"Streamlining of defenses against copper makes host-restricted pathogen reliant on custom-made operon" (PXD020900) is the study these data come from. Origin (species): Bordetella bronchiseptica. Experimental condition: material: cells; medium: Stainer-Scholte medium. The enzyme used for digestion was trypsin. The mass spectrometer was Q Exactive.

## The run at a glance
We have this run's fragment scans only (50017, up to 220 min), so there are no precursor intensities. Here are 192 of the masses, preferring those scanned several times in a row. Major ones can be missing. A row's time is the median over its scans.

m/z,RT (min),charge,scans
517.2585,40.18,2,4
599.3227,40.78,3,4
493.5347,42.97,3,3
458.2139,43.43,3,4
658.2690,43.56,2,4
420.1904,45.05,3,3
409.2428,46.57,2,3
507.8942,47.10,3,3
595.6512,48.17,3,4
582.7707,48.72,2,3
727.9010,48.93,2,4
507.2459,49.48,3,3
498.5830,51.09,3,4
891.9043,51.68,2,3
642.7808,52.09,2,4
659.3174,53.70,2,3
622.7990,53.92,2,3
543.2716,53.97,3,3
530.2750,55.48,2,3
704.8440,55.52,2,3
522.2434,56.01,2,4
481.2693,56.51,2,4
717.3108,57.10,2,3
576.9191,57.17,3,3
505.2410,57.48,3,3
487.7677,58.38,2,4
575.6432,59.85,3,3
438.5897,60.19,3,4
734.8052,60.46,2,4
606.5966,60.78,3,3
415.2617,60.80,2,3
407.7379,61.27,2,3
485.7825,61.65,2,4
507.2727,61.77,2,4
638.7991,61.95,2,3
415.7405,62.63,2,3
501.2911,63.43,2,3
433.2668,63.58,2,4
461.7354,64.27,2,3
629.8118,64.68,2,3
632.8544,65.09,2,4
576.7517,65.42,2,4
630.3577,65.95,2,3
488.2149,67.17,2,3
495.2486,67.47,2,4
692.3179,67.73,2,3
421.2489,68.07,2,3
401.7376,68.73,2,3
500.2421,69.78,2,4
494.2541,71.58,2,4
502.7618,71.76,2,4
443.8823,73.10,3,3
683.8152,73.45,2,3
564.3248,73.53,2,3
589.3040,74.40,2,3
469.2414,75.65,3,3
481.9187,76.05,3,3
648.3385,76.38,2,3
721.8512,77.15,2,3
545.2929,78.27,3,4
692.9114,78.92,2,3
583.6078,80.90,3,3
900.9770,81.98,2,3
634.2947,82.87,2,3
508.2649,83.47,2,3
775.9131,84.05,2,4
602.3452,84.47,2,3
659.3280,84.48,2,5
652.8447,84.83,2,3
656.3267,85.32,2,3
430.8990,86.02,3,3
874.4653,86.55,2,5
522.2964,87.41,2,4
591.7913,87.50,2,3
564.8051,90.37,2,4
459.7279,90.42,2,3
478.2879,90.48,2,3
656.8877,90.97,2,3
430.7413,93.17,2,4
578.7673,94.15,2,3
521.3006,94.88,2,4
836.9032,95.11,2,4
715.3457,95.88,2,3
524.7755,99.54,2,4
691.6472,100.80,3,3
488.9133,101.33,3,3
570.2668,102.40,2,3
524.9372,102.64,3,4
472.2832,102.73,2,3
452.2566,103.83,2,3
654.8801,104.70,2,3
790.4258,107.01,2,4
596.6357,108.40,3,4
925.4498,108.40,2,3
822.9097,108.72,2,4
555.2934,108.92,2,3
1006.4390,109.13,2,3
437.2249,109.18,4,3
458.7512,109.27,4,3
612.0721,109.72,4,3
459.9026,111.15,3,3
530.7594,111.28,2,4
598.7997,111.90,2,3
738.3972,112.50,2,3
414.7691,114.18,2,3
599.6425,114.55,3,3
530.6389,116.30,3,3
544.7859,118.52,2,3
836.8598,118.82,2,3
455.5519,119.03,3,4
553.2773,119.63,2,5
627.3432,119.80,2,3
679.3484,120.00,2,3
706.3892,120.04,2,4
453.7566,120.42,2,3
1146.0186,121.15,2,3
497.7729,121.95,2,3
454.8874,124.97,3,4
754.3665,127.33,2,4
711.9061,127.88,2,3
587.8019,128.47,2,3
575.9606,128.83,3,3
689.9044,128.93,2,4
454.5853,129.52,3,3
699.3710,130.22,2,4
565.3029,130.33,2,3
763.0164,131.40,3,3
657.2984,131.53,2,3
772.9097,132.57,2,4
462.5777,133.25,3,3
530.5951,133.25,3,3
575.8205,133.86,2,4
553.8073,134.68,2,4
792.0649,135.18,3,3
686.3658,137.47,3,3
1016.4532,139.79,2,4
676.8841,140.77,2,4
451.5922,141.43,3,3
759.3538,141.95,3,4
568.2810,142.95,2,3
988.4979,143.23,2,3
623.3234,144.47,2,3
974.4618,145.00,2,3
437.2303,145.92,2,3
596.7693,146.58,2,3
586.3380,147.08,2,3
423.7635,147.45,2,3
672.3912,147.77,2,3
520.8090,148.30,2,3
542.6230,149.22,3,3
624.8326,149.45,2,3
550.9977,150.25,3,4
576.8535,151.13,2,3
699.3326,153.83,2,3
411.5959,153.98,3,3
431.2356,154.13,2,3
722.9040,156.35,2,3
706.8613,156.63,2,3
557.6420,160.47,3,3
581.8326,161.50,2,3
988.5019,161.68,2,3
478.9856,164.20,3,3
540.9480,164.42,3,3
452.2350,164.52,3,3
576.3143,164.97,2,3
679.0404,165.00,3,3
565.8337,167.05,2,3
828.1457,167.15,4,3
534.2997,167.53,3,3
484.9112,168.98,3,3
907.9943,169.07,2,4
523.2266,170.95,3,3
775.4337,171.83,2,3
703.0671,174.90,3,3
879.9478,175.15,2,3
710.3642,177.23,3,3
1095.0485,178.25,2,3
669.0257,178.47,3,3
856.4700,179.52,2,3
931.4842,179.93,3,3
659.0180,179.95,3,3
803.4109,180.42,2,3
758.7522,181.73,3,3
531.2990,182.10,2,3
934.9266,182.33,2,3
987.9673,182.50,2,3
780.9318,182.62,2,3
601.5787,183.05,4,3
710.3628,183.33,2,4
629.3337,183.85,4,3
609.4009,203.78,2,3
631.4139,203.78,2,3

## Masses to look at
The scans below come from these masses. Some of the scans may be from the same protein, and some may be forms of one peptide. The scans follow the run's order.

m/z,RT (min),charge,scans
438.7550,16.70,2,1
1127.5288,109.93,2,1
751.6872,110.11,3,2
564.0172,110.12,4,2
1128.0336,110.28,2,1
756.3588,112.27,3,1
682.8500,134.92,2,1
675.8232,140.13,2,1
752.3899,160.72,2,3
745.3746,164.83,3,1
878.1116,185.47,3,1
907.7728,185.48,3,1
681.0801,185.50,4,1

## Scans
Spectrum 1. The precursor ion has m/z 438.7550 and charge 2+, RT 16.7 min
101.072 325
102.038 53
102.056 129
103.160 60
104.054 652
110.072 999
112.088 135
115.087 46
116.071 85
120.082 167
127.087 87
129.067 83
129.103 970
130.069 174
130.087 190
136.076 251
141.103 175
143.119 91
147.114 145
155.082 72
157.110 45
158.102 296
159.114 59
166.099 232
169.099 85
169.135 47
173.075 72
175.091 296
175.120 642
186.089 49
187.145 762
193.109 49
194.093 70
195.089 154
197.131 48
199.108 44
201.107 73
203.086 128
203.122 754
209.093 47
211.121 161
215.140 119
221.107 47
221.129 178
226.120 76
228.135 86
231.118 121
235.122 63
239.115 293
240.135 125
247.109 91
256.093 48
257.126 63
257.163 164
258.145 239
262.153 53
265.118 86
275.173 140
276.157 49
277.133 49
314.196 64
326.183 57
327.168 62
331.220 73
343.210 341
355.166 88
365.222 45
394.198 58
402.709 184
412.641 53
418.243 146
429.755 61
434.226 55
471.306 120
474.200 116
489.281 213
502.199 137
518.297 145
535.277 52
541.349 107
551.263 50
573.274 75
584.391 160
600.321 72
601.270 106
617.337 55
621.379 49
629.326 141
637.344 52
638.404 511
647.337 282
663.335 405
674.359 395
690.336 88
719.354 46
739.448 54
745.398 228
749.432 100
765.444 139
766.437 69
Interpretation: HTPPVAVR
Estimated probability: 65%
Could also be: none
Source protein: Diaminobutyrate--2-oxoglutarate transaminase (BB3223, A0A0H3LQL3), if the peptide is right
Ion assignments:
| m/z | ion |
|---|---|
| 175.120 | y1 |
| 541.349 | y5 |
| 638.404 | y6 |
| 739.448 | y7 |
| 239.115 | b2 |
| 157.110 | y1-H2O |
| 257.163 | y2-NH3 |
| 621.379 | y6-NH3 |
| 221.107 | b2-H2O |
| 211.121 | a2 |
| 429.755 | prec-H2O++ |
| 110.072 | imm(H) |
| 112.088 | imm(R-NH3) |

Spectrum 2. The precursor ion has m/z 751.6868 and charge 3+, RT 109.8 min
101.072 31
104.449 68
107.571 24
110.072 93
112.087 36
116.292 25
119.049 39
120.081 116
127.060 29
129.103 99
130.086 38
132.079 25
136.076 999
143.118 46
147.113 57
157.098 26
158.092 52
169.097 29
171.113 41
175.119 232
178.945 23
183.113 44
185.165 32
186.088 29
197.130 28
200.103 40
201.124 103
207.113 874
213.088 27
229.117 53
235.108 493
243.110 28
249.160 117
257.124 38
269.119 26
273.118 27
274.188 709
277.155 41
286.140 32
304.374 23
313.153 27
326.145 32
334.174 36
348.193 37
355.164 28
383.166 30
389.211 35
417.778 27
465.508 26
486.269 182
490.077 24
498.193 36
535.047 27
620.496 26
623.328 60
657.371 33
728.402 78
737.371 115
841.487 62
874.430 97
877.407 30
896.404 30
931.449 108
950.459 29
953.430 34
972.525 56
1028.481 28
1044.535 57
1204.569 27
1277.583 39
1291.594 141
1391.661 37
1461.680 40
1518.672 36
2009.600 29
Interpretation: AYLDGSGGAAVSC[+57.0215]LGHNHPDVR
Estimated probability: 99%
Could also be: none
Source protein: Diaminobutyrate--2-oxoglutarate transaminase (BB3223, A0A0H3LQL3)
Ion assignments:
| m/z | ion |
|---|---|
| 175.119 | y1 |
| 274.188 | y2 |
| 389.211 | y3 |
| 486.269 | y4 |
| 623.328 | y5 |
| 737.371 | y6 |
| 874.430 | y7 |
| 931.449 | y8 |
| 1044.535 | y9 |
| 1204.569 | y10 |
| 1291.594 | y11 |
| 953.430 | y19++ |
| 235.108 | b2 |
| 348.193 | b3 |
| 158.092 | y1-NH3 |
| 207.113 | a2 |
| 143.118 | int. AV-CO |
| 171.113 | int. AV |
| 186.088 | int. GGA |
| 200.103 | int. GAA |
| 201.124 | int. LD-CO |
| 213.088 | int. PD |
| 229.117 | int. LD |
| 249.160 | int. YL-CO |
| 257.124 | int. GGAA |
| 273.118 | int. SGGA |
| 277.155 | int. YL |
| 286.140 | int. LDG |
| 110.072 | imm(H) |
| 112.087 | imm(R-NH3) |
| 136.076 | imm(Y) |

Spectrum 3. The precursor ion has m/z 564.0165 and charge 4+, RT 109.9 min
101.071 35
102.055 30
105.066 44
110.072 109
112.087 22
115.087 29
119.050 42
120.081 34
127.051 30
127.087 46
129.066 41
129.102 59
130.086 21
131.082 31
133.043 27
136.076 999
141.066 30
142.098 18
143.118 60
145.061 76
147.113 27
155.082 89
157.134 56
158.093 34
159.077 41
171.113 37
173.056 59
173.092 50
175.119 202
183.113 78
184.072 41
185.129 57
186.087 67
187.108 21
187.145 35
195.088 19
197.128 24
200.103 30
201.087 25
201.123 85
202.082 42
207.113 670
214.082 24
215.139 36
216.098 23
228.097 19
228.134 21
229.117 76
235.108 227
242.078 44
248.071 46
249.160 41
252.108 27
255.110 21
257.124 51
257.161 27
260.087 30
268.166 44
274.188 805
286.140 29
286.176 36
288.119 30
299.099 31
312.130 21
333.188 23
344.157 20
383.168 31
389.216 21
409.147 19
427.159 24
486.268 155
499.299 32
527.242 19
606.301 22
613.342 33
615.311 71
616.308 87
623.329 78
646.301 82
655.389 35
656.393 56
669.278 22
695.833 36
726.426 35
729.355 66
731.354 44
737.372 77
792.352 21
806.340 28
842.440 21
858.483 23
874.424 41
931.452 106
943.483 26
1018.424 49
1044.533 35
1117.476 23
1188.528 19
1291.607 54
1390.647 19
Same neutral mass as scan 2, in a different charge state and at about the same time. Shared peaks include that scan's y3, y4, y5, y6, y7, y8, y9 and y11.
Interpretation: AYLDGSGGAAVSC[+57.0215]LGHNHPDVR
Estimated probability: 99%
Could also be: none
Source protein: Diaminobutyrate--2-oxoglutarate transaminase (BB3223, A0A0H3LQL3)
Ion assignments:
| m/z | ion |
|---|---|
| 175.119 | y1 |
| 274.188 | y2 |
| 389.216 | y3 |
| 486.268 | y4 |
| 623.329 | y5 |
| 737.372 | y6 |
| 874.424 | y7 |
| 931.452 | y8 |
| 1044.533 | y9 |
| 1291.607 | y11 |
| 646.301 | y11++ |
| 1390.647 | y12 |
| 695.833 | y12++ |
| 731.354 | y13++ |
| 235.108 | b2 |
| 792.352 | b9 |
| 158.093 | y1-NH3 |
| 257.161 | y2-NH3 |
| 606.301 | y5-NH3 |
| 207.113 | a2 |
| 101.071 | int. GA-CO |
| 127.051 | int. GS-H2O |
| 129.066 | int. GA |
| 143.118 | int. AV-CO |
| 145.061 | int. GS |
| 171.113 | int. AV |
| 173.056 | int. DG |
| 184.072 | int. GSG-H2O |
| 186.087 | int. GGA |
| 187.108 | int. VS |
| 195.088 | int. GH |
| 200.103 | int. GAA |
| 201.123 | int. LD-CO |
| 202.082 | int. GSG |
| 229.117 | int. LD |
| 242.078 | int. DGS-H2O |
| 248.071 | int. SC[+57.0215] |
| 252.108 | int. HN |
| 257.124 | int. GGAA |
| 260.087 | int. DGS |
| 286.140 | int. LDG |
| 110.072 | imm(H) |
| 112.087 | imm(R-NH3) |
| 133.043 | imm(C(cam)) |
| 136.076 | imm(Y) |
Probable second peptide in the scan: LATLNPEDVR (2+), giving b2 185.129, b3 286.176, y5 615.311, y6 729.355, y7 842.440, y8 943.483

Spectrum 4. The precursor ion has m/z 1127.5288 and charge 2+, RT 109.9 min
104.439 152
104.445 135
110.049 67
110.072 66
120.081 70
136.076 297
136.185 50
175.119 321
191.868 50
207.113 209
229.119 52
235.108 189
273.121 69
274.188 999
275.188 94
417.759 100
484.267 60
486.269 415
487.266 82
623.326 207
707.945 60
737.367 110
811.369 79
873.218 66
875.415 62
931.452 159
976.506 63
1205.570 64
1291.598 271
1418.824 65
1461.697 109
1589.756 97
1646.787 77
Interpretation: AYLDGSGGAAVSC[+57.0215]LGHNHPDVR selected as M+1
Estimated probability: 99%
Could also be: none
Source protein: Diaminobutyrate--2-oxoglutarate transaminase (BB3223, A0A0H3LQL3)
Ion assignments:
| m/z | ion |
|---|---|
| 175.119 | y1 |
| 274.188 | y2 |
| 486.269 | y4 |
| 623.326 | y5 |
| 737.367 | y6 |
| 931.452 | y8 |
| 1291.598 | y11 |
| 1461.697 | y13 |
| 1589.756 | y15 |
| 1646.787 | y16 |
| 235.108 | b2 |
| 207.113 | a2 |
| 229.119 | int. LD |
| 273.121 | int. SGGA |
| 110.072 | imm(H) |
| 136.076 | imm(Y) |

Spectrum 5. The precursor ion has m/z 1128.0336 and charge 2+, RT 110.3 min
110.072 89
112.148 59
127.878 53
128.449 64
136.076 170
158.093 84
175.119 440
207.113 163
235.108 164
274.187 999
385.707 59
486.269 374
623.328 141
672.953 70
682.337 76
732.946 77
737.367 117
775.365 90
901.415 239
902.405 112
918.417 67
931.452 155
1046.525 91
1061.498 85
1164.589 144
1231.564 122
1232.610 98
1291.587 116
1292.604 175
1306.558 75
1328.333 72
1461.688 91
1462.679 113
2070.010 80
Interpretation: AYLDGSGGAAVSC[+57.0215]LGHNHPDVR selected as M+2
Estimated probability: 90%
Could also be: none
Source protein: Diaminobutyrate--2-oxoglutarate transaminase (BB3223, A0A0H3LQL3)
Ion assignments:
| m/z | ion |
|---|---|
| 175.119 | y1 |
| 274.187 | y2 |
| 486.269 | y4 |
| 623.328 | y5 |
| 737.367 | y6 |
| 931.452 | y8 |
| 1291.587 | y11 |
| 1461.688 | y13 |
| 235.108 | b2 |
| 158.093 | y1-NH3 |
| 207.113 | a2 |
| 110.072 | imm(H) |
| 136.076 | imm(Y) |
| 1462.679 | y13 M+1 |

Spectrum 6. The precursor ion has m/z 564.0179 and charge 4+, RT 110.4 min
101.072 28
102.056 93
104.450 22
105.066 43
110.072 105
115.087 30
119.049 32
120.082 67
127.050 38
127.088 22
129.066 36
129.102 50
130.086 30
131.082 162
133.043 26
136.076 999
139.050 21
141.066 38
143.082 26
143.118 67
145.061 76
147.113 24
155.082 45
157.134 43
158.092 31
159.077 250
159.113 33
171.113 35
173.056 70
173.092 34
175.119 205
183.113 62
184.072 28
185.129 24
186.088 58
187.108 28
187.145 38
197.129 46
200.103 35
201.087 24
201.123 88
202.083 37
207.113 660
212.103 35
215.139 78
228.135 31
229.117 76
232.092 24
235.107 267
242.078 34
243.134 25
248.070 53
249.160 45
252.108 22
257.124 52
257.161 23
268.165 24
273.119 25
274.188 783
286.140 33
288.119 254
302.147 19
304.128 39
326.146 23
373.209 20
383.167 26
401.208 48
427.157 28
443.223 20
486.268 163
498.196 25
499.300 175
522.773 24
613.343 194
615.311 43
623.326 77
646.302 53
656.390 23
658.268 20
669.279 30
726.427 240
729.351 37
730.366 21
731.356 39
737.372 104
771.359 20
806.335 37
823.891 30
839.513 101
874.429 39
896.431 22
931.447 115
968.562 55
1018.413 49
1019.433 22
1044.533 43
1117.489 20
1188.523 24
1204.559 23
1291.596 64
The same neutral mass as scan 2, in a different charge state. The peaks in common include that scan's y4, y5, y6, y7, y8, y9, y10 and y11.
Interpretation: AYLDGSGGAAVSC[+57.0215]LGHNHPDVR
Estimated probability: 99%
Could also be: none
Source protein: Diaminobutyrate--2-oxoglutarate transaminase (BB3223, A0A0H3LQL3)
Ion assignments:
| m/z | ion |
|---|---|
| 175.119 | y1 |
| 274.188 | y2 |
| 486.268 | y4 |
| 623.326 | y5 |
| 737.372 | y6 |
| 874.429 | y7 |
| 931.447 | y8 |
| 1044.533 | y9 |
| 522.773 | y9++ |
| 1204.559 | y10 |
| 1291.596 | y11 |
| 646.302 | y11++ |
| 731.356 | y13++ |
| 823.891 | y16++ |
| 235.107 | b2 |
| 158.092 | y1-NH3 |
| 257.161 | y2-NH3 |
| 207.113 | a2 |
| 101.072 | int. GA-CO |
| 115.087 | int. AA-CO |
| 127.050 | int. GS-H2O |
| 129.066 | int. GA |
| 143.082 | int. AA |
| 143.118 | int. AV-CO |
| 145.061 | int. GS |
| 159.113 | int. VS-CO |
| 171.113 | int. AV |
| 173.056 | int. DG |
| 184.072 | int. GSG-H2O |
| 186.088 | int. GGA |
| 187.108 | int. VS |
| 200.103 | int. GAA |
| 201.123 | int. LD-CO |
| 202.083 | int. GSG |
| 229.117 | int. LD |
| 248.070 | int. SC[+57.0215] |
| 252.108 | int. HN |
| 257.124 | int. GGAA |
| 273.119 | int. SGGA |
| 286.140 | int. LDG |
| 110.072 | imm(H) |
| 133.043 | imm(C(cam)) |
| 136.076 | imm(Y) |

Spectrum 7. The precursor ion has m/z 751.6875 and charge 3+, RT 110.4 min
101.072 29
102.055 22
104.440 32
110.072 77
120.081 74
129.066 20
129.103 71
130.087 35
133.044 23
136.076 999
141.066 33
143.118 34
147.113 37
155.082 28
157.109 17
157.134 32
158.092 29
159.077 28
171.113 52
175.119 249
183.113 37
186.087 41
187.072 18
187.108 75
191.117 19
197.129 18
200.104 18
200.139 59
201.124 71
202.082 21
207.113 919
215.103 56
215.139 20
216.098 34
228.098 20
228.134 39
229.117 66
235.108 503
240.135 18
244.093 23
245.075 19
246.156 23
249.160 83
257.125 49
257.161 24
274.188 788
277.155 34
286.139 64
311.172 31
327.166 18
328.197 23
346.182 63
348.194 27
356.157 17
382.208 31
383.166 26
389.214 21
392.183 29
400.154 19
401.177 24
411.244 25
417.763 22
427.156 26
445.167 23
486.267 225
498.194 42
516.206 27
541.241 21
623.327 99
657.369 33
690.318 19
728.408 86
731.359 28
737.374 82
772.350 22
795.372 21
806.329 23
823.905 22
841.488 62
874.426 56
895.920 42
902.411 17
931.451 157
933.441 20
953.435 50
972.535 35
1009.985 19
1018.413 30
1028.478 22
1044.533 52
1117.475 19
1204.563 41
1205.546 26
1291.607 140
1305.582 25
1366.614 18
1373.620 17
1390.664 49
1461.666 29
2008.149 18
The same neutral mass as scan 6, in a different charge state and at about the same time. Recurring here: that scan's y5, y6, y7, y8, y9, y10, y11 and y13++.
Interpretation: AYLDGSGGAAVSC[+57.0215]LGHNHPDVR
Estimated probability: 99%
Could also be: none
Source protein: Diaminobutyrate--2-oxoglutarate transaminase (BB3223, A0A0H3LQL3)
Ion assignments:
| m/z | ion |
|---|---|
| 175.119 | y1 |
| 274.188 | y2 |
| 389.214 | y3 |
| 486.267 | y4 |
| 623.327 | y5 |
| 737.374 | y6 |
| 874.426 | y7 |
| 931.451 | y8 |
| 1044.533 | y9 |
| 1204.563 | y10 |
| 1291.607 | y11 |
| 1390.664 | y12 |
| 731.359 | y13++ |
| 895.920 | y18++ |
| 953.435 | y19++ |
| 1009.985 | y20++ |
| 235.108 | b2 |
| 348.194 | b3 |
| 157.109 | y1-H2O |
| 158.092 | y1-NH3 |
| 257.161 | y2-NH3 |
| 207.113 | a2 |
| 101.072 | int. GA-CO |
| 129.066 | int. GA |
| 143.118 | int. AV-CO |
| 171.113 | int. AV |
| 186.087 | int. GGA |
| 187.108 | int. VS |
| 200.104 | int. GAA |
| 201.124 | int. LD-CO |
| 202.082 | int. GSG |
| 215.103 | int. DV |
| 229.117 | int. LD |
| 249.160 | int. YL-CO |
| 257.125 | int. GGAA |
| 277.155 | int. YL |
| 286.139 | int. LDG |
| 392.183 | int. YLD |
| 110.072 | imm(H) |
| 133.044 | imm(C(cam)) |
| 136.076 | imm(Y) |

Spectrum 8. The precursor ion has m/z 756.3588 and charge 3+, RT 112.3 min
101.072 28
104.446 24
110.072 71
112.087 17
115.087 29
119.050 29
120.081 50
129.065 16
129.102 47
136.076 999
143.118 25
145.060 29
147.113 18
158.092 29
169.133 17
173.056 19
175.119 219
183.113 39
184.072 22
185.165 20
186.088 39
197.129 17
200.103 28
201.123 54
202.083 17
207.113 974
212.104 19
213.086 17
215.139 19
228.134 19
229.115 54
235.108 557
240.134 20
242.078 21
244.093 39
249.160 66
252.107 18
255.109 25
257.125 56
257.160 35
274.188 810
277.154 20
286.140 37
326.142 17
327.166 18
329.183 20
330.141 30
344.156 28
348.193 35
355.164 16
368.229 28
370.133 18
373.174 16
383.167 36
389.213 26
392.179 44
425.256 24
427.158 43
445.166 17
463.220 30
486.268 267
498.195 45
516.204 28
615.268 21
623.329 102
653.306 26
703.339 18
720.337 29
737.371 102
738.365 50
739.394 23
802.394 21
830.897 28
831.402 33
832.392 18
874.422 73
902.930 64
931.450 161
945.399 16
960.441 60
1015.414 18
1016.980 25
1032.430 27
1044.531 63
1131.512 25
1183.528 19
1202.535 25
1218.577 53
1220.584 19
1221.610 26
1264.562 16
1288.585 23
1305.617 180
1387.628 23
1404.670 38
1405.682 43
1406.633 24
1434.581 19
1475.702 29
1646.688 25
Relative to scan 6, this peptide measures about 14.01 Da heavier. Recurring here: scan 6's y1, y2, y4, y5, y6, y7, y8 and y9. Moved by the same mass, divided by the ion's charge: that scan's y10 to 1218.577, y11 to 1305.617, y11++ to 653.306, y13++ to 738.365, y16++ to 830.897.
Interpretation: AYLDGSGGAAVSC[+71.0371]LGHNHPDVR
Estimated probability: 90%
Could also be: none
Source protein: Diaminobutyrate--2-oxoglutarate transaminase (BB3223, A0A0H3LQL3)
Ion assignments:
| m/z | ion |
|---|---|
| 175.119 | y1 |
| 274.188 | y2 |
| 389.213 | y3 |
| 486.268 | y4 |
| 623.329 | y5 |
| 737.371 | y6 |
| 874.422 | y7 |
| 931.450 | y8 |
| 1044.531 | y9 |
| 1218.577 | y10 |
| 1305.617 | y11 |
| 653.306 | y11++ |
| 1404.670 | y12 |
| 1475.702 | y13 |
| 738.365 | y13++ |
| 802.394 | y15++ |
| 830.897 | y16++ |
| 902.930 | y18++ |
| 960.441 | y19++ |
| 1016.980 | y20++ |
| 235.108 | b2 |
| 348.193 | b3 |
| 463.220 | b4 |
| 158.092 | y1-NH3 |
| 257.160 | y2-NH3 |
| 720.337 | y6-NH3 |
| 1288.585 | y11-NH3 |
| 1387.628 | y12-NH3 |
| 207.113 | a2 |
| 101.072 | int. GA-CO |
| 129.065 | int. GA |
| 145.060 | int. GS |
| 173.056 | int. DG |
| 184.072 | int. GSG-H2O |
| 186.088 | int. GGA |
| 200.103 | int. GAA |
| 202.083 | int. GSG |
| 213.086 | int. PD |
| 249.160 | int. YL-CO |
| 252.107 | int. HN |
| 257.125 | int. GGAA |
| 277.154 | int. YL |
| 286.140 | int. LDG |
| 329.183 | int. AAVS |
| 373.174 | int. LDGS |
| 392.179 | int. YLD |
| 110.072 | imm(H) |
| 112.087 | imm(R-NH3) |
| 136.076 | imm(Y) |
| 831.402 | y16++ M+1 |
| 1405.682 | y12 M+1 |

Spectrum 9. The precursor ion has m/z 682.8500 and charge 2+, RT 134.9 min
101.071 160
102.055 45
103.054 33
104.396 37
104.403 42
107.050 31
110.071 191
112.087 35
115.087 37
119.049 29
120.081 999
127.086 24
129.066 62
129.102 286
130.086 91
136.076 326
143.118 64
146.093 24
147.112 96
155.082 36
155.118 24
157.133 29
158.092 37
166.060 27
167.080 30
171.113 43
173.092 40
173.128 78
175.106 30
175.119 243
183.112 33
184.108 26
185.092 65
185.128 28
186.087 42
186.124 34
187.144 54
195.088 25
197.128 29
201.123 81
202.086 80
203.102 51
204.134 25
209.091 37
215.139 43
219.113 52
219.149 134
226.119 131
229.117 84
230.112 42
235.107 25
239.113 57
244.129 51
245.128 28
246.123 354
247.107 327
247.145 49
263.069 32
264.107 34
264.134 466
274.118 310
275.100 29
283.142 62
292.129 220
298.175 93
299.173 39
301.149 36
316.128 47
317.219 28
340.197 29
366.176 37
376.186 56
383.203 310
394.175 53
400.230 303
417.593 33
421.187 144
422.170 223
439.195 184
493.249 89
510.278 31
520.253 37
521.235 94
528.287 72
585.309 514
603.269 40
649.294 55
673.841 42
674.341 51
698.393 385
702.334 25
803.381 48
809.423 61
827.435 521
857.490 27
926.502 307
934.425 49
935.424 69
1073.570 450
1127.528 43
Interpretation: QYFVEIGQPQR
Estimated probability: 99%
Could also be: none
Source protein: Diaminobutyrate--2-oxoglutarate transaminase (BB3223, A0A0H3LQL3)
Ion assignments:
| m/z | ion |
|---|---|
| 175.119 | y1 |
| 400.230 | y3 |
| 528.287 | y4 |
| 585.309 | y5 |
| 698.393 | y6 |
| 827.435 | y7 |
| 926.502 | y8 |
| 1073.570 | y9 |
| 292.129 | b2 |
| 439.195 | b3 |
| 158.092 | y1-NH3 |
| 383.203 | y3-NH3 |
| 510.278 | y4-H2O |
| 809.423 | y7-H2O |
| 274.118 | b2-H2O |
| 275.100 | b2-NH3 |
| 421.187 | b3-H2O |
| 422.170 | b3-NH3 |
| 520.253 | b4-H2O |
| 521.235 | b4-NH3 |
| 649.294 | b5-H2O |
| 101.071 | a1 |
| 264.134 | a2 |
| 673.841 | prec-H2O++ |
| 674.341 | prec-NH3++ |
| 143.118 | int. IG-CO |
| 171.113 | int. IG |
| 186.087 | int. GQ |
| 201.123 | int. VE-CO |
| 219.149 | int. FV-CO |
| 226.119 | int. QP |
| 229.117 | int. VE |
| 247.145 | int. FV |
| 299.173 | int. IGQ |
| 376.186 | int. FVE |
| 102.055 | imm(E) |
| 112.087 | imm(R-NH3) |
| 120.081 | imm(F) |
| 136.076 | imm(Y) |

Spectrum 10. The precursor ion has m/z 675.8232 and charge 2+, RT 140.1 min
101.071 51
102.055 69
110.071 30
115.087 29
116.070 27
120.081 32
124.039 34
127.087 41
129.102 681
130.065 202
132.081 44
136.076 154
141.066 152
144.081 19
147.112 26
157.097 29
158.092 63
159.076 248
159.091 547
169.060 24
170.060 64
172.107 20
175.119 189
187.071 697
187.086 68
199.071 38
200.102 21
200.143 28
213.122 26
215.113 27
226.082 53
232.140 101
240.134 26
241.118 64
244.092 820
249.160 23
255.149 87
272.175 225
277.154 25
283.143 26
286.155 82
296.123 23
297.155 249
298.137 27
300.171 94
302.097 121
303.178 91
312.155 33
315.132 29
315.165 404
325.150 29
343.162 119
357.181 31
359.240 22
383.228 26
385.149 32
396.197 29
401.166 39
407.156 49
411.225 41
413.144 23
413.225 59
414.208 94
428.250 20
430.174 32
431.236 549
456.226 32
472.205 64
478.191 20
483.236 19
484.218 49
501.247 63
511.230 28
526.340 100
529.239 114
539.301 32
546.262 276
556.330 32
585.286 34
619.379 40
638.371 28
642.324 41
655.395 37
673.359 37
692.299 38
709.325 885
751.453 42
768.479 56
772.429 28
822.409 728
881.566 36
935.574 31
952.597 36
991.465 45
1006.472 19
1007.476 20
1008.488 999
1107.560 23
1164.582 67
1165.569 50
Interpretation: GEGVWLYDQAGR
Estimated probability: 99%
Could also be: none
Source protein: Diaminobutyrate--2-oxoglutarate transaminase (BB3223, A0A0H3LQL3)
Ion assignments:
| m/z | ion |
|---|---|
| 175.119 | y1 |
| 232.140 | y2 |
| 303.178 | y3 |
| 431.236 | y4 |
| 546.262 | y5 |
| 709.325 | y6 |
| 822.409 | y7 |
| 1008.488 | y8 |
| 1107.560 | y9 |
| 1164.582 | y10 |
| 187.071 | b2 |
| 244.092 | b3 |
| 343.162 | b4 |
| 529.239 | b5 |
| 642.324 | b6 |
| 158.092 | y1-NH3 |
| 215.113 | y2-NH3 |
| 413.225 | y4-H2O |
| 414.208 | y4-NH3 |
| 692.299 | y6-NH3 |
| 991.465 | y8-NH3 |
| 169.060 | b2-H2O |
| 226.082 | b3-H2O |
| 325.150 | b4-H2O |
| 511.230 | b5-H2O |
| 159.076 | a2 |
| 315.165 | a4 |
| 501.247 | a5 |
| 129.102 | int. GV-CO |
| 157.097 | int. GV |
| 172.107 | int. QA-CO |
| 200.102 | int. QA |
| 249.160 | int. LY-CO |
| 272.175 | int. WL-CO |
| 277.154 | int. LY |
| 286.155 | int. VW |
| 300.171 | int. WL |
| 315.132 | int. DQA |
| 407.156 | int. YDQ |
| 478.191 | int. YDQA |
| 101.071 | imm(Q) |
| 102.055 | imm(E) |
| 136.076 | imm(Y) |
| 159.091 | imm(W) |

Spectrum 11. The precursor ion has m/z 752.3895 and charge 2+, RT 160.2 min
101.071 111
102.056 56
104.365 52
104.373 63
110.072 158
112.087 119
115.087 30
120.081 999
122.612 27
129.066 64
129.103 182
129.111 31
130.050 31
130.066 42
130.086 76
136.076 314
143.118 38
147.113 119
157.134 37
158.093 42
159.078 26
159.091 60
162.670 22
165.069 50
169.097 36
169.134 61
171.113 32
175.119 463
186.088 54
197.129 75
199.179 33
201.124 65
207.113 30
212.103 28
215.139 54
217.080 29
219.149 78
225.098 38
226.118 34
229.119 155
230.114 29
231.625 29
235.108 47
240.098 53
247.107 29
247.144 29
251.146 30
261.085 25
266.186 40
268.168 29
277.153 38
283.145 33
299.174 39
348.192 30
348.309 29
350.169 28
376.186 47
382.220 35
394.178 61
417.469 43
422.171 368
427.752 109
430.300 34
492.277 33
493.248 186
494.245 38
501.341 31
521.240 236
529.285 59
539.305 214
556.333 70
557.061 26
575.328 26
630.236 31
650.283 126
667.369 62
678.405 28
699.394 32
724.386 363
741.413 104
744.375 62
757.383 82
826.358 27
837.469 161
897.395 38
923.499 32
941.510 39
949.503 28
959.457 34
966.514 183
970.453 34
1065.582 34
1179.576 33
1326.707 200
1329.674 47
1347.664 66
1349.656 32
Interpretation: [-17.0265]-QYFVEIGQPQRR
Estimated probability: 99%
Could also be: none
Source protein: Diaminobutyrate--2-oxoglutarate transaminase (BB3223, A0A0H3LQL3)
Ion assignments:
| m/z | ion |
|---|---|
| 175.119 | y1 |
| 556.333 | y4 |
| 741.413 | y6 |
| 427.752 | y7++ |
| 492.277 | y8++ |
| 422.171 | b3 |
| 521.240 | b4 |
| 650.283 | b5 |
| 158.093 | y1-NH3 |
| 539.305 | y4-NH3 |
| 667.369 | y5-NH3 |
| 724.386 | y6-NH3 |
| 837.469 | y7-NH3 |
| 966.514 | y8-NH3 |
| 1065.582 | y9-NH3 |
| 247.107 | a2 |
| 394.178 | a3 |
| 493.248 | a4 |
| 143.118 | int. IG-CO |
| 171.113 | int. IG |
| 186.088 | int. GQ |
| 201.124 | int. VE-CO |
| 219.149 | int. FV-CO |
| 226.118 | int. QP |
| 229.119 | int. VE |
| 247.144 | int. FV |
| 299.174 | int. IGQ |
| 376.186 | int. FVE |
| 382.220 | int. PQR |
| 101.071 | imm(Q) |
| 102.056 | imm(E) |
| 112.087 | imm(R-NH3) |
| 120.081 | imm(F) |
| 136.076 | imm(Y) |

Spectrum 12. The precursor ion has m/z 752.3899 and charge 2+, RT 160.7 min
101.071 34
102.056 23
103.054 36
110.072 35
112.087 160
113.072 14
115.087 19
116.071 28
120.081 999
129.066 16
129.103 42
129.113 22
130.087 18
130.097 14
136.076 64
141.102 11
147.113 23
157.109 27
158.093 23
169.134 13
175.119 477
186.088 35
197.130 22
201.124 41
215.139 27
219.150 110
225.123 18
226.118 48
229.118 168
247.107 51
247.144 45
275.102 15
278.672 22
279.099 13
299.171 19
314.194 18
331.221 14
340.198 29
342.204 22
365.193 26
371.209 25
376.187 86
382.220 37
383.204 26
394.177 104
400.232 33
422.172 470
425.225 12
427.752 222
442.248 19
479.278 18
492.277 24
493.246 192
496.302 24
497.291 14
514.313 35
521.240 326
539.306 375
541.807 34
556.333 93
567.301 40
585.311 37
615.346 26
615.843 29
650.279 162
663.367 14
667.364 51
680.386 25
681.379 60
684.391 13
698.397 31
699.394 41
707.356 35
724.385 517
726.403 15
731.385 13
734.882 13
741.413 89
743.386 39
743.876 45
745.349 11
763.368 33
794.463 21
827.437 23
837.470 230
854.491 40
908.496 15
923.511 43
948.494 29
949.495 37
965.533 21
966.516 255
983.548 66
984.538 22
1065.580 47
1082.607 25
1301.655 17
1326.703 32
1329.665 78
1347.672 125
Same precursor as scan 11. The peaks in common include that scan's b3, b4, b5, y1, y4, y6, y7++ and y8++.
Interpretation: [-17.0265]-QYFVEIGQPQRR
Estimated probability: 99%
Could also be: none
Source protein: Diaminobutyrate--2-oxoglutarate transaminase (BB3223, A0A0H3LQL3)
Ion assignments:
| m/z | ion |
|---|---|
| 175.119 | y1 |
| 331.221 | y2 |
| 556.333 | y4 |
| 684.391 | y5 |
| 741.413 | y6 |
| 371.209 | y6++ |
| 854.491 | y7 |
| 427.752 | y7++ |
| 983.548 | y8 |
| 492.277 | y8++ |
| 1082.607 | y9 |
| 541.807 | y9++ |
| 615.346 | y10++ |
| 275.102 | b2 |
| 422.172 | b3 |
| 521.240 | b4 |
| 650.279 | b5 |
| 763.368 | b6 |
| 1329.665 | b11 |
| 157.109 | y1-H2O |
| 158.093 | y1-NH3 |
| 314.194 | y2-NH3 |
| 442.248 | y3-NH3 |
| 539.306 | y4-NH3 |
| 667.364 | y5-NH3 |
| 724.385 | y6-NH3 |
| 837.470 | y7-NH3 |
| 965.533 | y8-H2O |
| 966.516 | y8-NH3 |
| 1065.580 | y9-NH3 |
| 247.107 | a2 |
| 394.177 | a3 |
| 493.246 | a4 |
| 743.386 | prec-H2O++ |
| 743.876 | prec-NH3++ |
| 186.088 | int. GQ |
| 201.124 | int. VE-CO |
| 219.150 | int. FV-CO |
| 226.118 | int. QP |
| 229.118 | int. VE |
| 247.144 | int. FV |
| 299.171 | int. IGQ |
| 342.204 | int. VEI |
| 376.187 | int. FVE |
| 382.220 | int. PQR |
| 101.071 | imm(Q) |
| 102.056 | imm(E) |
| 112.087 | imm(R-NH3) |
| 120.081 | imm(F) |
| 129.113 | imm(R) |
| 136.076 | imm(Y) |
| 615.843 | y10++ M+1 |

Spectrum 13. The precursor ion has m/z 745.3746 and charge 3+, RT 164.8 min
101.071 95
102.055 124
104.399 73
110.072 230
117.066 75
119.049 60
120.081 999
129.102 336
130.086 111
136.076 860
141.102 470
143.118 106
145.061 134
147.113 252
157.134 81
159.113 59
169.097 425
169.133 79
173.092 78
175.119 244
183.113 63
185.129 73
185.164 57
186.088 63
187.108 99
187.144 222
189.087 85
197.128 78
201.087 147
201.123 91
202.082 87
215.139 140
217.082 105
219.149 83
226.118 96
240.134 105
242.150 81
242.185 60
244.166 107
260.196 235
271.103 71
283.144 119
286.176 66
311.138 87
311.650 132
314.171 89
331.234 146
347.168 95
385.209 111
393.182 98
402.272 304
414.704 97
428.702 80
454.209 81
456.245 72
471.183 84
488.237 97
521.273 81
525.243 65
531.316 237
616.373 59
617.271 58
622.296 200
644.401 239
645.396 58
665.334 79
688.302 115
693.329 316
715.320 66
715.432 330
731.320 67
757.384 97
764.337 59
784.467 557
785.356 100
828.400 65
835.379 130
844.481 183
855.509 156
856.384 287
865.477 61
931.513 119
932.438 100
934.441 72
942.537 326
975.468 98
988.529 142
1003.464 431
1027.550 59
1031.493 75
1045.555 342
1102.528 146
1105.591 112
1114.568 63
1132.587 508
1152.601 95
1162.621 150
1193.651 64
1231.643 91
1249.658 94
Interpretation: APAGTSHAYFVSGGSEAIEAALK
Estimated probability: 99%
Could also be: none
Source protein: Diaminobutyrate--2-oxoglutarate transaminase (BB3223, A0A0H3LQL3)
Ion assignments:
| m/z | ion |
|---|---|
| 147.113 | y1 |
| 260.196 | y2 |
| 331.234 | y3 |
| 402.272 | y4 |
| 531.316 | y5 |
| 644.401 | y6 |
| 715.432 | y7 |
| 844.481 | y8 |
| 931.513 | y9 |
| 988.529 | y10 |
| 1045.555 | y11 |
| 1132.587 | y12 |
| 1231.643 | y13 |
| 169.097 | b2 |
| 240.134 | b3 |
| 622.296 | b7 |
| 311.650 | b7++ |
| 693.329 | b8 |
| 347.168 | b8++ |
| 856.384 | b9 |
| 428.702 | b9++ |
| 1003.464 | b10 |
| 1102.528 | b11 |
| 129.102 | y1-H2O |
| 130.086 | y1-NH3 |
| 242.185 | y2-H2O |
| 1027.550 | y11-H2O |
| 1114.568 | y12-H2O |
| 141.102 | a2 |
| 665.334 | a8 |
| 828.400 | a9 |
| 975.468 | a10 |
| 117.066 | int. SG-CO |
| 145.061 | int. SG |
| 157.134 | int. AI-CO |
| 159.113 | int. VS-CO |
| 173.092 | int. EA-CO |
| 185.129 | int. AI |
| 187.108 | int. VS |
| 189.087 | int. TS |
| 201.087 | int. EA |
| 202.082 | int. SGG |
| 217.082 | int. SE |
| 226.118 | int. PAG |
| 283.144 | int. YF-CO |
| 311.138 | int. YF |
| 314.171 | int. EAI |
| 385.209 | int. AIEA |
| 102.055 | imm(E) |
| 110.072 | imm(H) |
| 120.081 | imm(F) |
| 136.076 | imm(Y) |

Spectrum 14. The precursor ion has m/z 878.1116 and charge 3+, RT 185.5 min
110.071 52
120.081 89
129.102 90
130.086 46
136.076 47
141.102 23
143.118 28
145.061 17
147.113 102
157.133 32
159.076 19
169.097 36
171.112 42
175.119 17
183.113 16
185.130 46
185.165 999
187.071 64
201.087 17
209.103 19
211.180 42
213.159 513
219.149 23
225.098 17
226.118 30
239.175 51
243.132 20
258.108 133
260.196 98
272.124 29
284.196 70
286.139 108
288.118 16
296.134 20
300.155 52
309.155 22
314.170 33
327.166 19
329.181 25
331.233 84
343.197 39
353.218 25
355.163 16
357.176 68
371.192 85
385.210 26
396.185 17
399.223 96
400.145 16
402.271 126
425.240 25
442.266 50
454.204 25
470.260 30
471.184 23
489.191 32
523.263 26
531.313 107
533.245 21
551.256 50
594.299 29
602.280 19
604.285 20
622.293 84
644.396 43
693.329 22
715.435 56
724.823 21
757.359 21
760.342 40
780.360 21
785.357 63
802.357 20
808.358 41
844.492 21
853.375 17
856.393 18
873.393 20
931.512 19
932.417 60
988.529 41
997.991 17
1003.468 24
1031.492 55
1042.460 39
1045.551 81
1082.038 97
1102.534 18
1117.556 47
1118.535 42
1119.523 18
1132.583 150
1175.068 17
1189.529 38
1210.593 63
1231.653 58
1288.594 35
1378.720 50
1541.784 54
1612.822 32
Relative to scan 13, this peptide measures about 398.21 Da heavier. The peaks in common include that scan's y5, y6, y7, y9, y10, y11, y12 and y13.
Interpretation: LVADAPAGTSHAYFVSGGSEAIEAALK
Estimated probability: 99%
Could also be: none
Source protein: Diaminobutyrate--2-oxoglutarate transaminase (BB3223, A0A0H3LQL3)
Ion assignments:
| m/z | ion |
|---|---|
| 147.113 | y1 |
| 260.196 | y2 |
| 331.233 | y3 |
| 402.271 | y4 |
| 531.313 | y5 |
| 644.396 | y6 |
| 715.435 | y7 |
| 931.512 | y9 |
| 988.529 | y10 |
| 1045.551 | y11 |
| 1132.583 | y12 |
| 1231.653 | y13 |
| 1378.720 | y14 |
| 1541.784 | y15 |
| 1612.822 | y16 |
| 997.991 | y20++ |
| 1082.038 | y22++ |
| 1117.556 | y23++ |
| 1175.068 | y24++ |
| 1210.593 | y25++ |
| 213.159 | b2 |
| 284.196 | b3 |
| 399.223 | b4 |
| 470.260 | b5 |
| 129.102 | y1-H2O |
| 130.086 | y1-NH3 |
| 185.165 | a2 |
| 442.266 | a5 |
| 141.102 | int. AP-CO |
| 143.118 | int. VA-CO |
| 145.061 | int. SG |
| 157.133 | int. AI-CO |
| 159.076 | int. GT |
| 169.097 | int. AP |
| 171.112 | int. VA |
| 185.130 | int. AI |
| 187.071 | int. AD |
| 201.087 | int. EA |
| 209.103 | int. HA |
| 225.098 | int. SH |
| 226.118 | int. PAG |
| 243.132 | int. IE |
| 258.108 | int. ADA |
| 272.124 | int. EAA |
| 286.139 | int. VAD |
| 288.118 | int. SEA |
| 296.134 | int. SHA |
| 314.170 | int. EAI |
| 327.166 | int. PAGT |
| 355.163 | int. ADAP |
| 357.176 | int. VADA |
| 385.210 | int. AIEA |
| 551.256 | int. PAGTSH |
| 110.071 | imm(H) |
| 120.081 | imm(F) |
| 136.076 | imm(Y) |

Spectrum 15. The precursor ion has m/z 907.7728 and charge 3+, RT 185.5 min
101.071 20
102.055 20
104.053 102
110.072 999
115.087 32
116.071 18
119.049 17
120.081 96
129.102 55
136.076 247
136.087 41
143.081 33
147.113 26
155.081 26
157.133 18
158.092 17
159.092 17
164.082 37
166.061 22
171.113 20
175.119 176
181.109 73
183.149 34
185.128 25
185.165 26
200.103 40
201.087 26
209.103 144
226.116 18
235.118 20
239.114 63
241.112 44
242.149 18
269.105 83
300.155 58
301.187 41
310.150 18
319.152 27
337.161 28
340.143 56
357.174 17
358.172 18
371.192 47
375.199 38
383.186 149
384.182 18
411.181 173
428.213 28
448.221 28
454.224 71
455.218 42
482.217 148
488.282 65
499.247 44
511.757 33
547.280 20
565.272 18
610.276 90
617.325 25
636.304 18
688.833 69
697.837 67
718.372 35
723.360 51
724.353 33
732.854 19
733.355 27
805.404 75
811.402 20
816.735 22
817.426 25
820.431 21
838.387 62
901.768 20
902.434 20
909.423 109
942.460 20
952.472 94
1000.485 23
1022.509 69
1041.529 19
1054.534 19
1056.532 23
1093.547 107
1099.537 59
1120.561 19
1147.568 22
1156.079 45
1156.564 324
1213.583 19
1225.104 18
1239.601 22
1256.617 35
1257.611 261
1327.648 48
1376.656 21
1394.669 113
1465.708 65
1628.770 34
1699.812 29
Interpretation: AAMHAQIDALAYAHTGFFSTEIAER
Estimated probability: 99%
Could also be: none
Source protein: Diaminobutyrate--2-oxoglutarate transaminase (BB3223, A0A0H3LQL3)
Ion assignments:
| m/z | ion |
|---|---|
| 175.119 | y1 |
| 375.199 | y3 |
| 488.282 | y4 |
| 617.325 | y5 |
| 718.372 | y6 |
| 805.404 | y7 |
| 952.472 | y8 |
| 1099.537 | y9 |
| 1156.564 | y10 |
| 1257.611 | y11 |
| 1394.669 | y12 |
| 697.837 | y12++ |
| 1465.708 | y13 |
| 733.355 | y13++ |
| 1628.770 | y14 |
| 1699.812 | y15 |
| 942.460 | y17++ |
| 1056.532 | y19++ |
| 1120.561 | y20++ |
| 1156.079 | y21++ |
| 816.735 | y22+++ |
| 143.081 | b2 |
| 411.181 | b4 |
| 482.217 | b5 |
| 610.276 | b6 |
| 723.360 | b7 |
| 838.387 | b8 |
| 909.423 | b9 |
| 455.218 | b9++ |
| 1022.509 | b10 |
| 511.757 | b10++ |
| 1093.547 | b11 |
| 547.280 | b11++ |
| 1256.617 | b12 |
| 1327.648 | b13 |
| 732.854 | b14++ |
| 158.092 | y1-NH3 |
| 358.172 | y3-NH3 |
| 1376.656 | y12-H2O |
| 688.833 | y12-H2O++ |
| 1147.568 | y21-NH3++ |
| 115.087 | a2 |
| 383.186 | a4 |
| 454.224 | a5 |
| 901.768 | prec-H2O+++ |
| 157.133 | int. AL-CO |
| 181.109 | int. HA-CO |
| 185.128 | int. AL |
| 200.103 | int. AQ |
| 201.087 | int. AE |
| 209.103 | int. HA |
| 239.114 | int. HT |
| 241.112 | int. MH-CO |
| 242.149 | int. QI |
| 269.105 | int. MH |
| 300.155 | int. IDA |
| 310.150 | int. AHT |
| 337.161 | int. HAQ |
| 340.143 | int. AMH |
| 357.174 | int. QID |
| 371.192 | int. DALA |
| 428.213 | int. AQID |
| 101.071 | imm(Q) |
| 102.055 | imm(E) |
| 104.053 | imm(M) |
| 110.072 | imm(H) |
| 120.081 | imm(F) |
| 136.076 | imm(Y) |

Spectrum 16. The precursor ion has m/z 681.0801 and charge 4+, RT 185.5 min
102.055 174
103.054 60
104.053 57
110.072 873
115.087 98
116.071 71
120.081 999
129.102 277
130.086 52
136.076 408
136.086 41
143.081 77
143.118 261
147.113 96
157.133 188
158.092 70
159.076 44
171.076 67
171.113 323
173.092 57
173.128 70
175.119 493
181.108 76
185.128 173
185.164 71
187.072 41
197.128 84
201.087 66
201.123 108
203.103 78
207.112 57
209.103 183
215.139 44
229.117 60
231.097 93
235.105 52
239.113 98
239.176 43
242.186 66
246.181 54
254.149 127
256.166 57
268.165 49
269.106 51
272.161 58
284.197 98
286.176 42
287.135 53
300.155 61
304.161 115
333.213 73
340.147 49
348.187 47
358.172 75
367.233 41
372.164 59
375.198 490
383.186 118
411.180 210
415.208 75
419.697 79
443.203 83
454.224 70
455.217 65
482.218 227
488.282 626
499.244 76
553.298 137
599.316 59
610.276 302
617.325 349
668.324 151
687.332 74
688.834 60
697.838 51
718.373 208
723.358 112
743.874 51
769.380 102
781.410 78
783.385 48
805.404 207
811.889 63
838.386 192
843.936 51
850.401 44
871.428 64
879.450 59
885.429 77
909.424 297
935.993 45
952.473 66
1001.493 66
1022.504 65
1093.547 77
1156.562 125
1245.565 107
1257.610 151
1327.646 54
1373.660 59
Same neutral mass as scan 15, at another charge and at about the same time. The peaks in common include that scan's y4, y5, y6, y7, y8, y10, y11 and y12++.
Interpretation: AAMHAQIDALAYAHTGFFSTEIAER
Estimated probability: 99%
Could also be: none
Source protein: Diaminobutyrate--2-oxoglutarate transaminase (BB3223, A0A0H3LQL3)
Ion assignments:
| m/z | ion |
|---|---|
| 175.119 | y1 |
| 304.161 | y2 |
| 375.198 | y3 |
| 488.282 | y4 |
| 617.325 | y5 |
| 718.373 | y6 |
| 805.404 | y7 |
| 952.473 | y8 |
| 1156.562 | y10 |
| 1257.610 | y11 |
| 697.838 | y12++ |
| 850.401 | y15++ |
| 143.081 | b2 |
| 411.180 | b4 |
| 482.218 | b5 |
| 610.276 | b6 |
| 723.358 | b7 |
| 838.386 | b8 |
| 419.697 | b8++ |
| 909.424 | b9 |
| 455.217 | b9++ |
| 1022.504 | b10 |
| 1093.547 | b11 |
| 1327.646 | b13 |
| 783.385 | b15++ |
| 811.889 | b16++ |
| 885.429 | b17++ |
| 158.092 | y1-NH3 |
| 287.135 | y2-NH3 |
| 358.172 | y3-NH3 |
| 599.316 | y5-H2O |
| 688.834 | y12-H2O++ |
| 115.087 | a2 |
| 383.186 | a4 |
| 454.224 | a5 |
| 157.133 | int. AL-CO |
| 159.076 | int. TG |
| 173.092 | int. AE-CO |
| 181.108 | int. HA-CO |
| 185.128 | int. AL |
| 187.072 | int. DA |
| 201.087 | int. AE |
| 201.123 | int. ID-CO |
| 203.103 | int. TE-CO |
| 207.112 | int. AY-CO |
| 209.103 | int. HA |
| 229.117 | int. ID |
| 231.097 | int. TE |
| 235.105 | int. AY |
| 239.113 | int. HT |
| 256.166 | int. ALA |
| 269.106 | int. MH |
| 300.155 | int. IDA |
| 372.164 | int. YAH |
| 443.203 | int. AYAH |
| 102.055 | imm(E) |
| 104.053 | imm(M) |
| 110.072 | imm(H) |
| 120.081 | imm(F) |
| 136.076 | imm(Y) |
Probable second peptide in the scan: VAIATVLKDEGYIDGYSVK (3+), giving y1 147.113, b2 171.113, y2 246.181, b3 284.197, y3 333.213, y5 553.298, y6 668.324, y7 781.410, y9 1001.493, y11 1245.565, y12 1373.660

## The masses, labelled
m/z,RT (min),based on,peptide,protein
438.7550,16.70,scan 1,HTPPVAVR (uncertain),"Diaminobutyrate--2-oxoglutarate transaminase (A0A0H3LQL3), if the peptide is right"
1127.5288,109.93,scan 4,AYLDGSGGAAVSC[+57.0215]LGHNHPDVR selected as M+1,Diaminobutyrate--2-oxoglutarate transaminase (A0A0H3LQL3)
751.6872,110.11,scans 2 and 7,AYLDGSGGAAVSC[+57.0215]LGHNHPDVR,Diaminobutyrate--2-oxoglutarate transaminase (A0A0H3LQL3)
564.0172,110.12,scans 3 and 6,AYLDGSGGAAVSC[+57.0215]LGHNHPDVR,Diaminobutyrate--2-oxoglutarate transaminase (A0A0H3LQL3)
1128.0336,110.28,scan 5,AYLDGSGGAAVSC[+57.0215]LGHNHPDVR selected as M+2,Diaminobutyrate--2-oxoglutarate transaminase (A0A0H3LQL3)
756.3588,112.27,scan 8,AYLDGSGGAAVSC[+71.0371]LGHNHPDVR,Diaminobutyrate--2-oxoglutarate transaminase (A0A0H3LQL3)
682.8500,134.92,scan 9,QYFVEIGQPQR,Diaminobutyrate--2-oxoglutarate transaminase (A0A0H3LQL3)
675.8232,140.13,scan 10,GEGVWLYDQAGR,Diaminobutyrate--2-oxoglutarate transaminase (A0A0H3LQL3)
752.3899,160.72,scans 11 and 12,[-17.0265]-QYFVEIGQPQRR,Diaminobutyrate--2-oxoglutarate transaminase (A0A0H3LQL3)
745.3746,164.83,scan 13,APAGTSHAYFVSGGSEAIEAALK,Diaminobutyrate--2-oxoglutarate transaminase (A0A0H3LQL3)
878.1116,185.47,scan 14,LVADAPAGTSHAYFVSGGSEAIEAALK,Diaminobutyrate--2-oxoglutarate transaminase (A0A0H3LQL3)
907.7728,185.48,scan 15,AAMHAQIDALAYAHTGFFSTEIAER,Diaminobutyrate--2-oxoglutarate transaminase (A0A0H3LQL3)
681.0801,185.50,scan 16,AAMHAQIDALAYAHTGFFSTEIAER,Diaminobutyrate--2-oxoglutarate transaminase (A0A0H3LQL3)

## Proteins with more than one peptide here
- Scans 2, 3, 4, 5, 6, 7, 8, 9, 10, 11, 12, 13, 14, 15 and 16: 7 peptides of Diaminobutyrate--2-oxoglutarate transaminase (BB3223, A0A0H3LQL3). These scans cover residues 21-79, 84-110 and 114-125 of its 446 residues. Scan 1 may belong here too.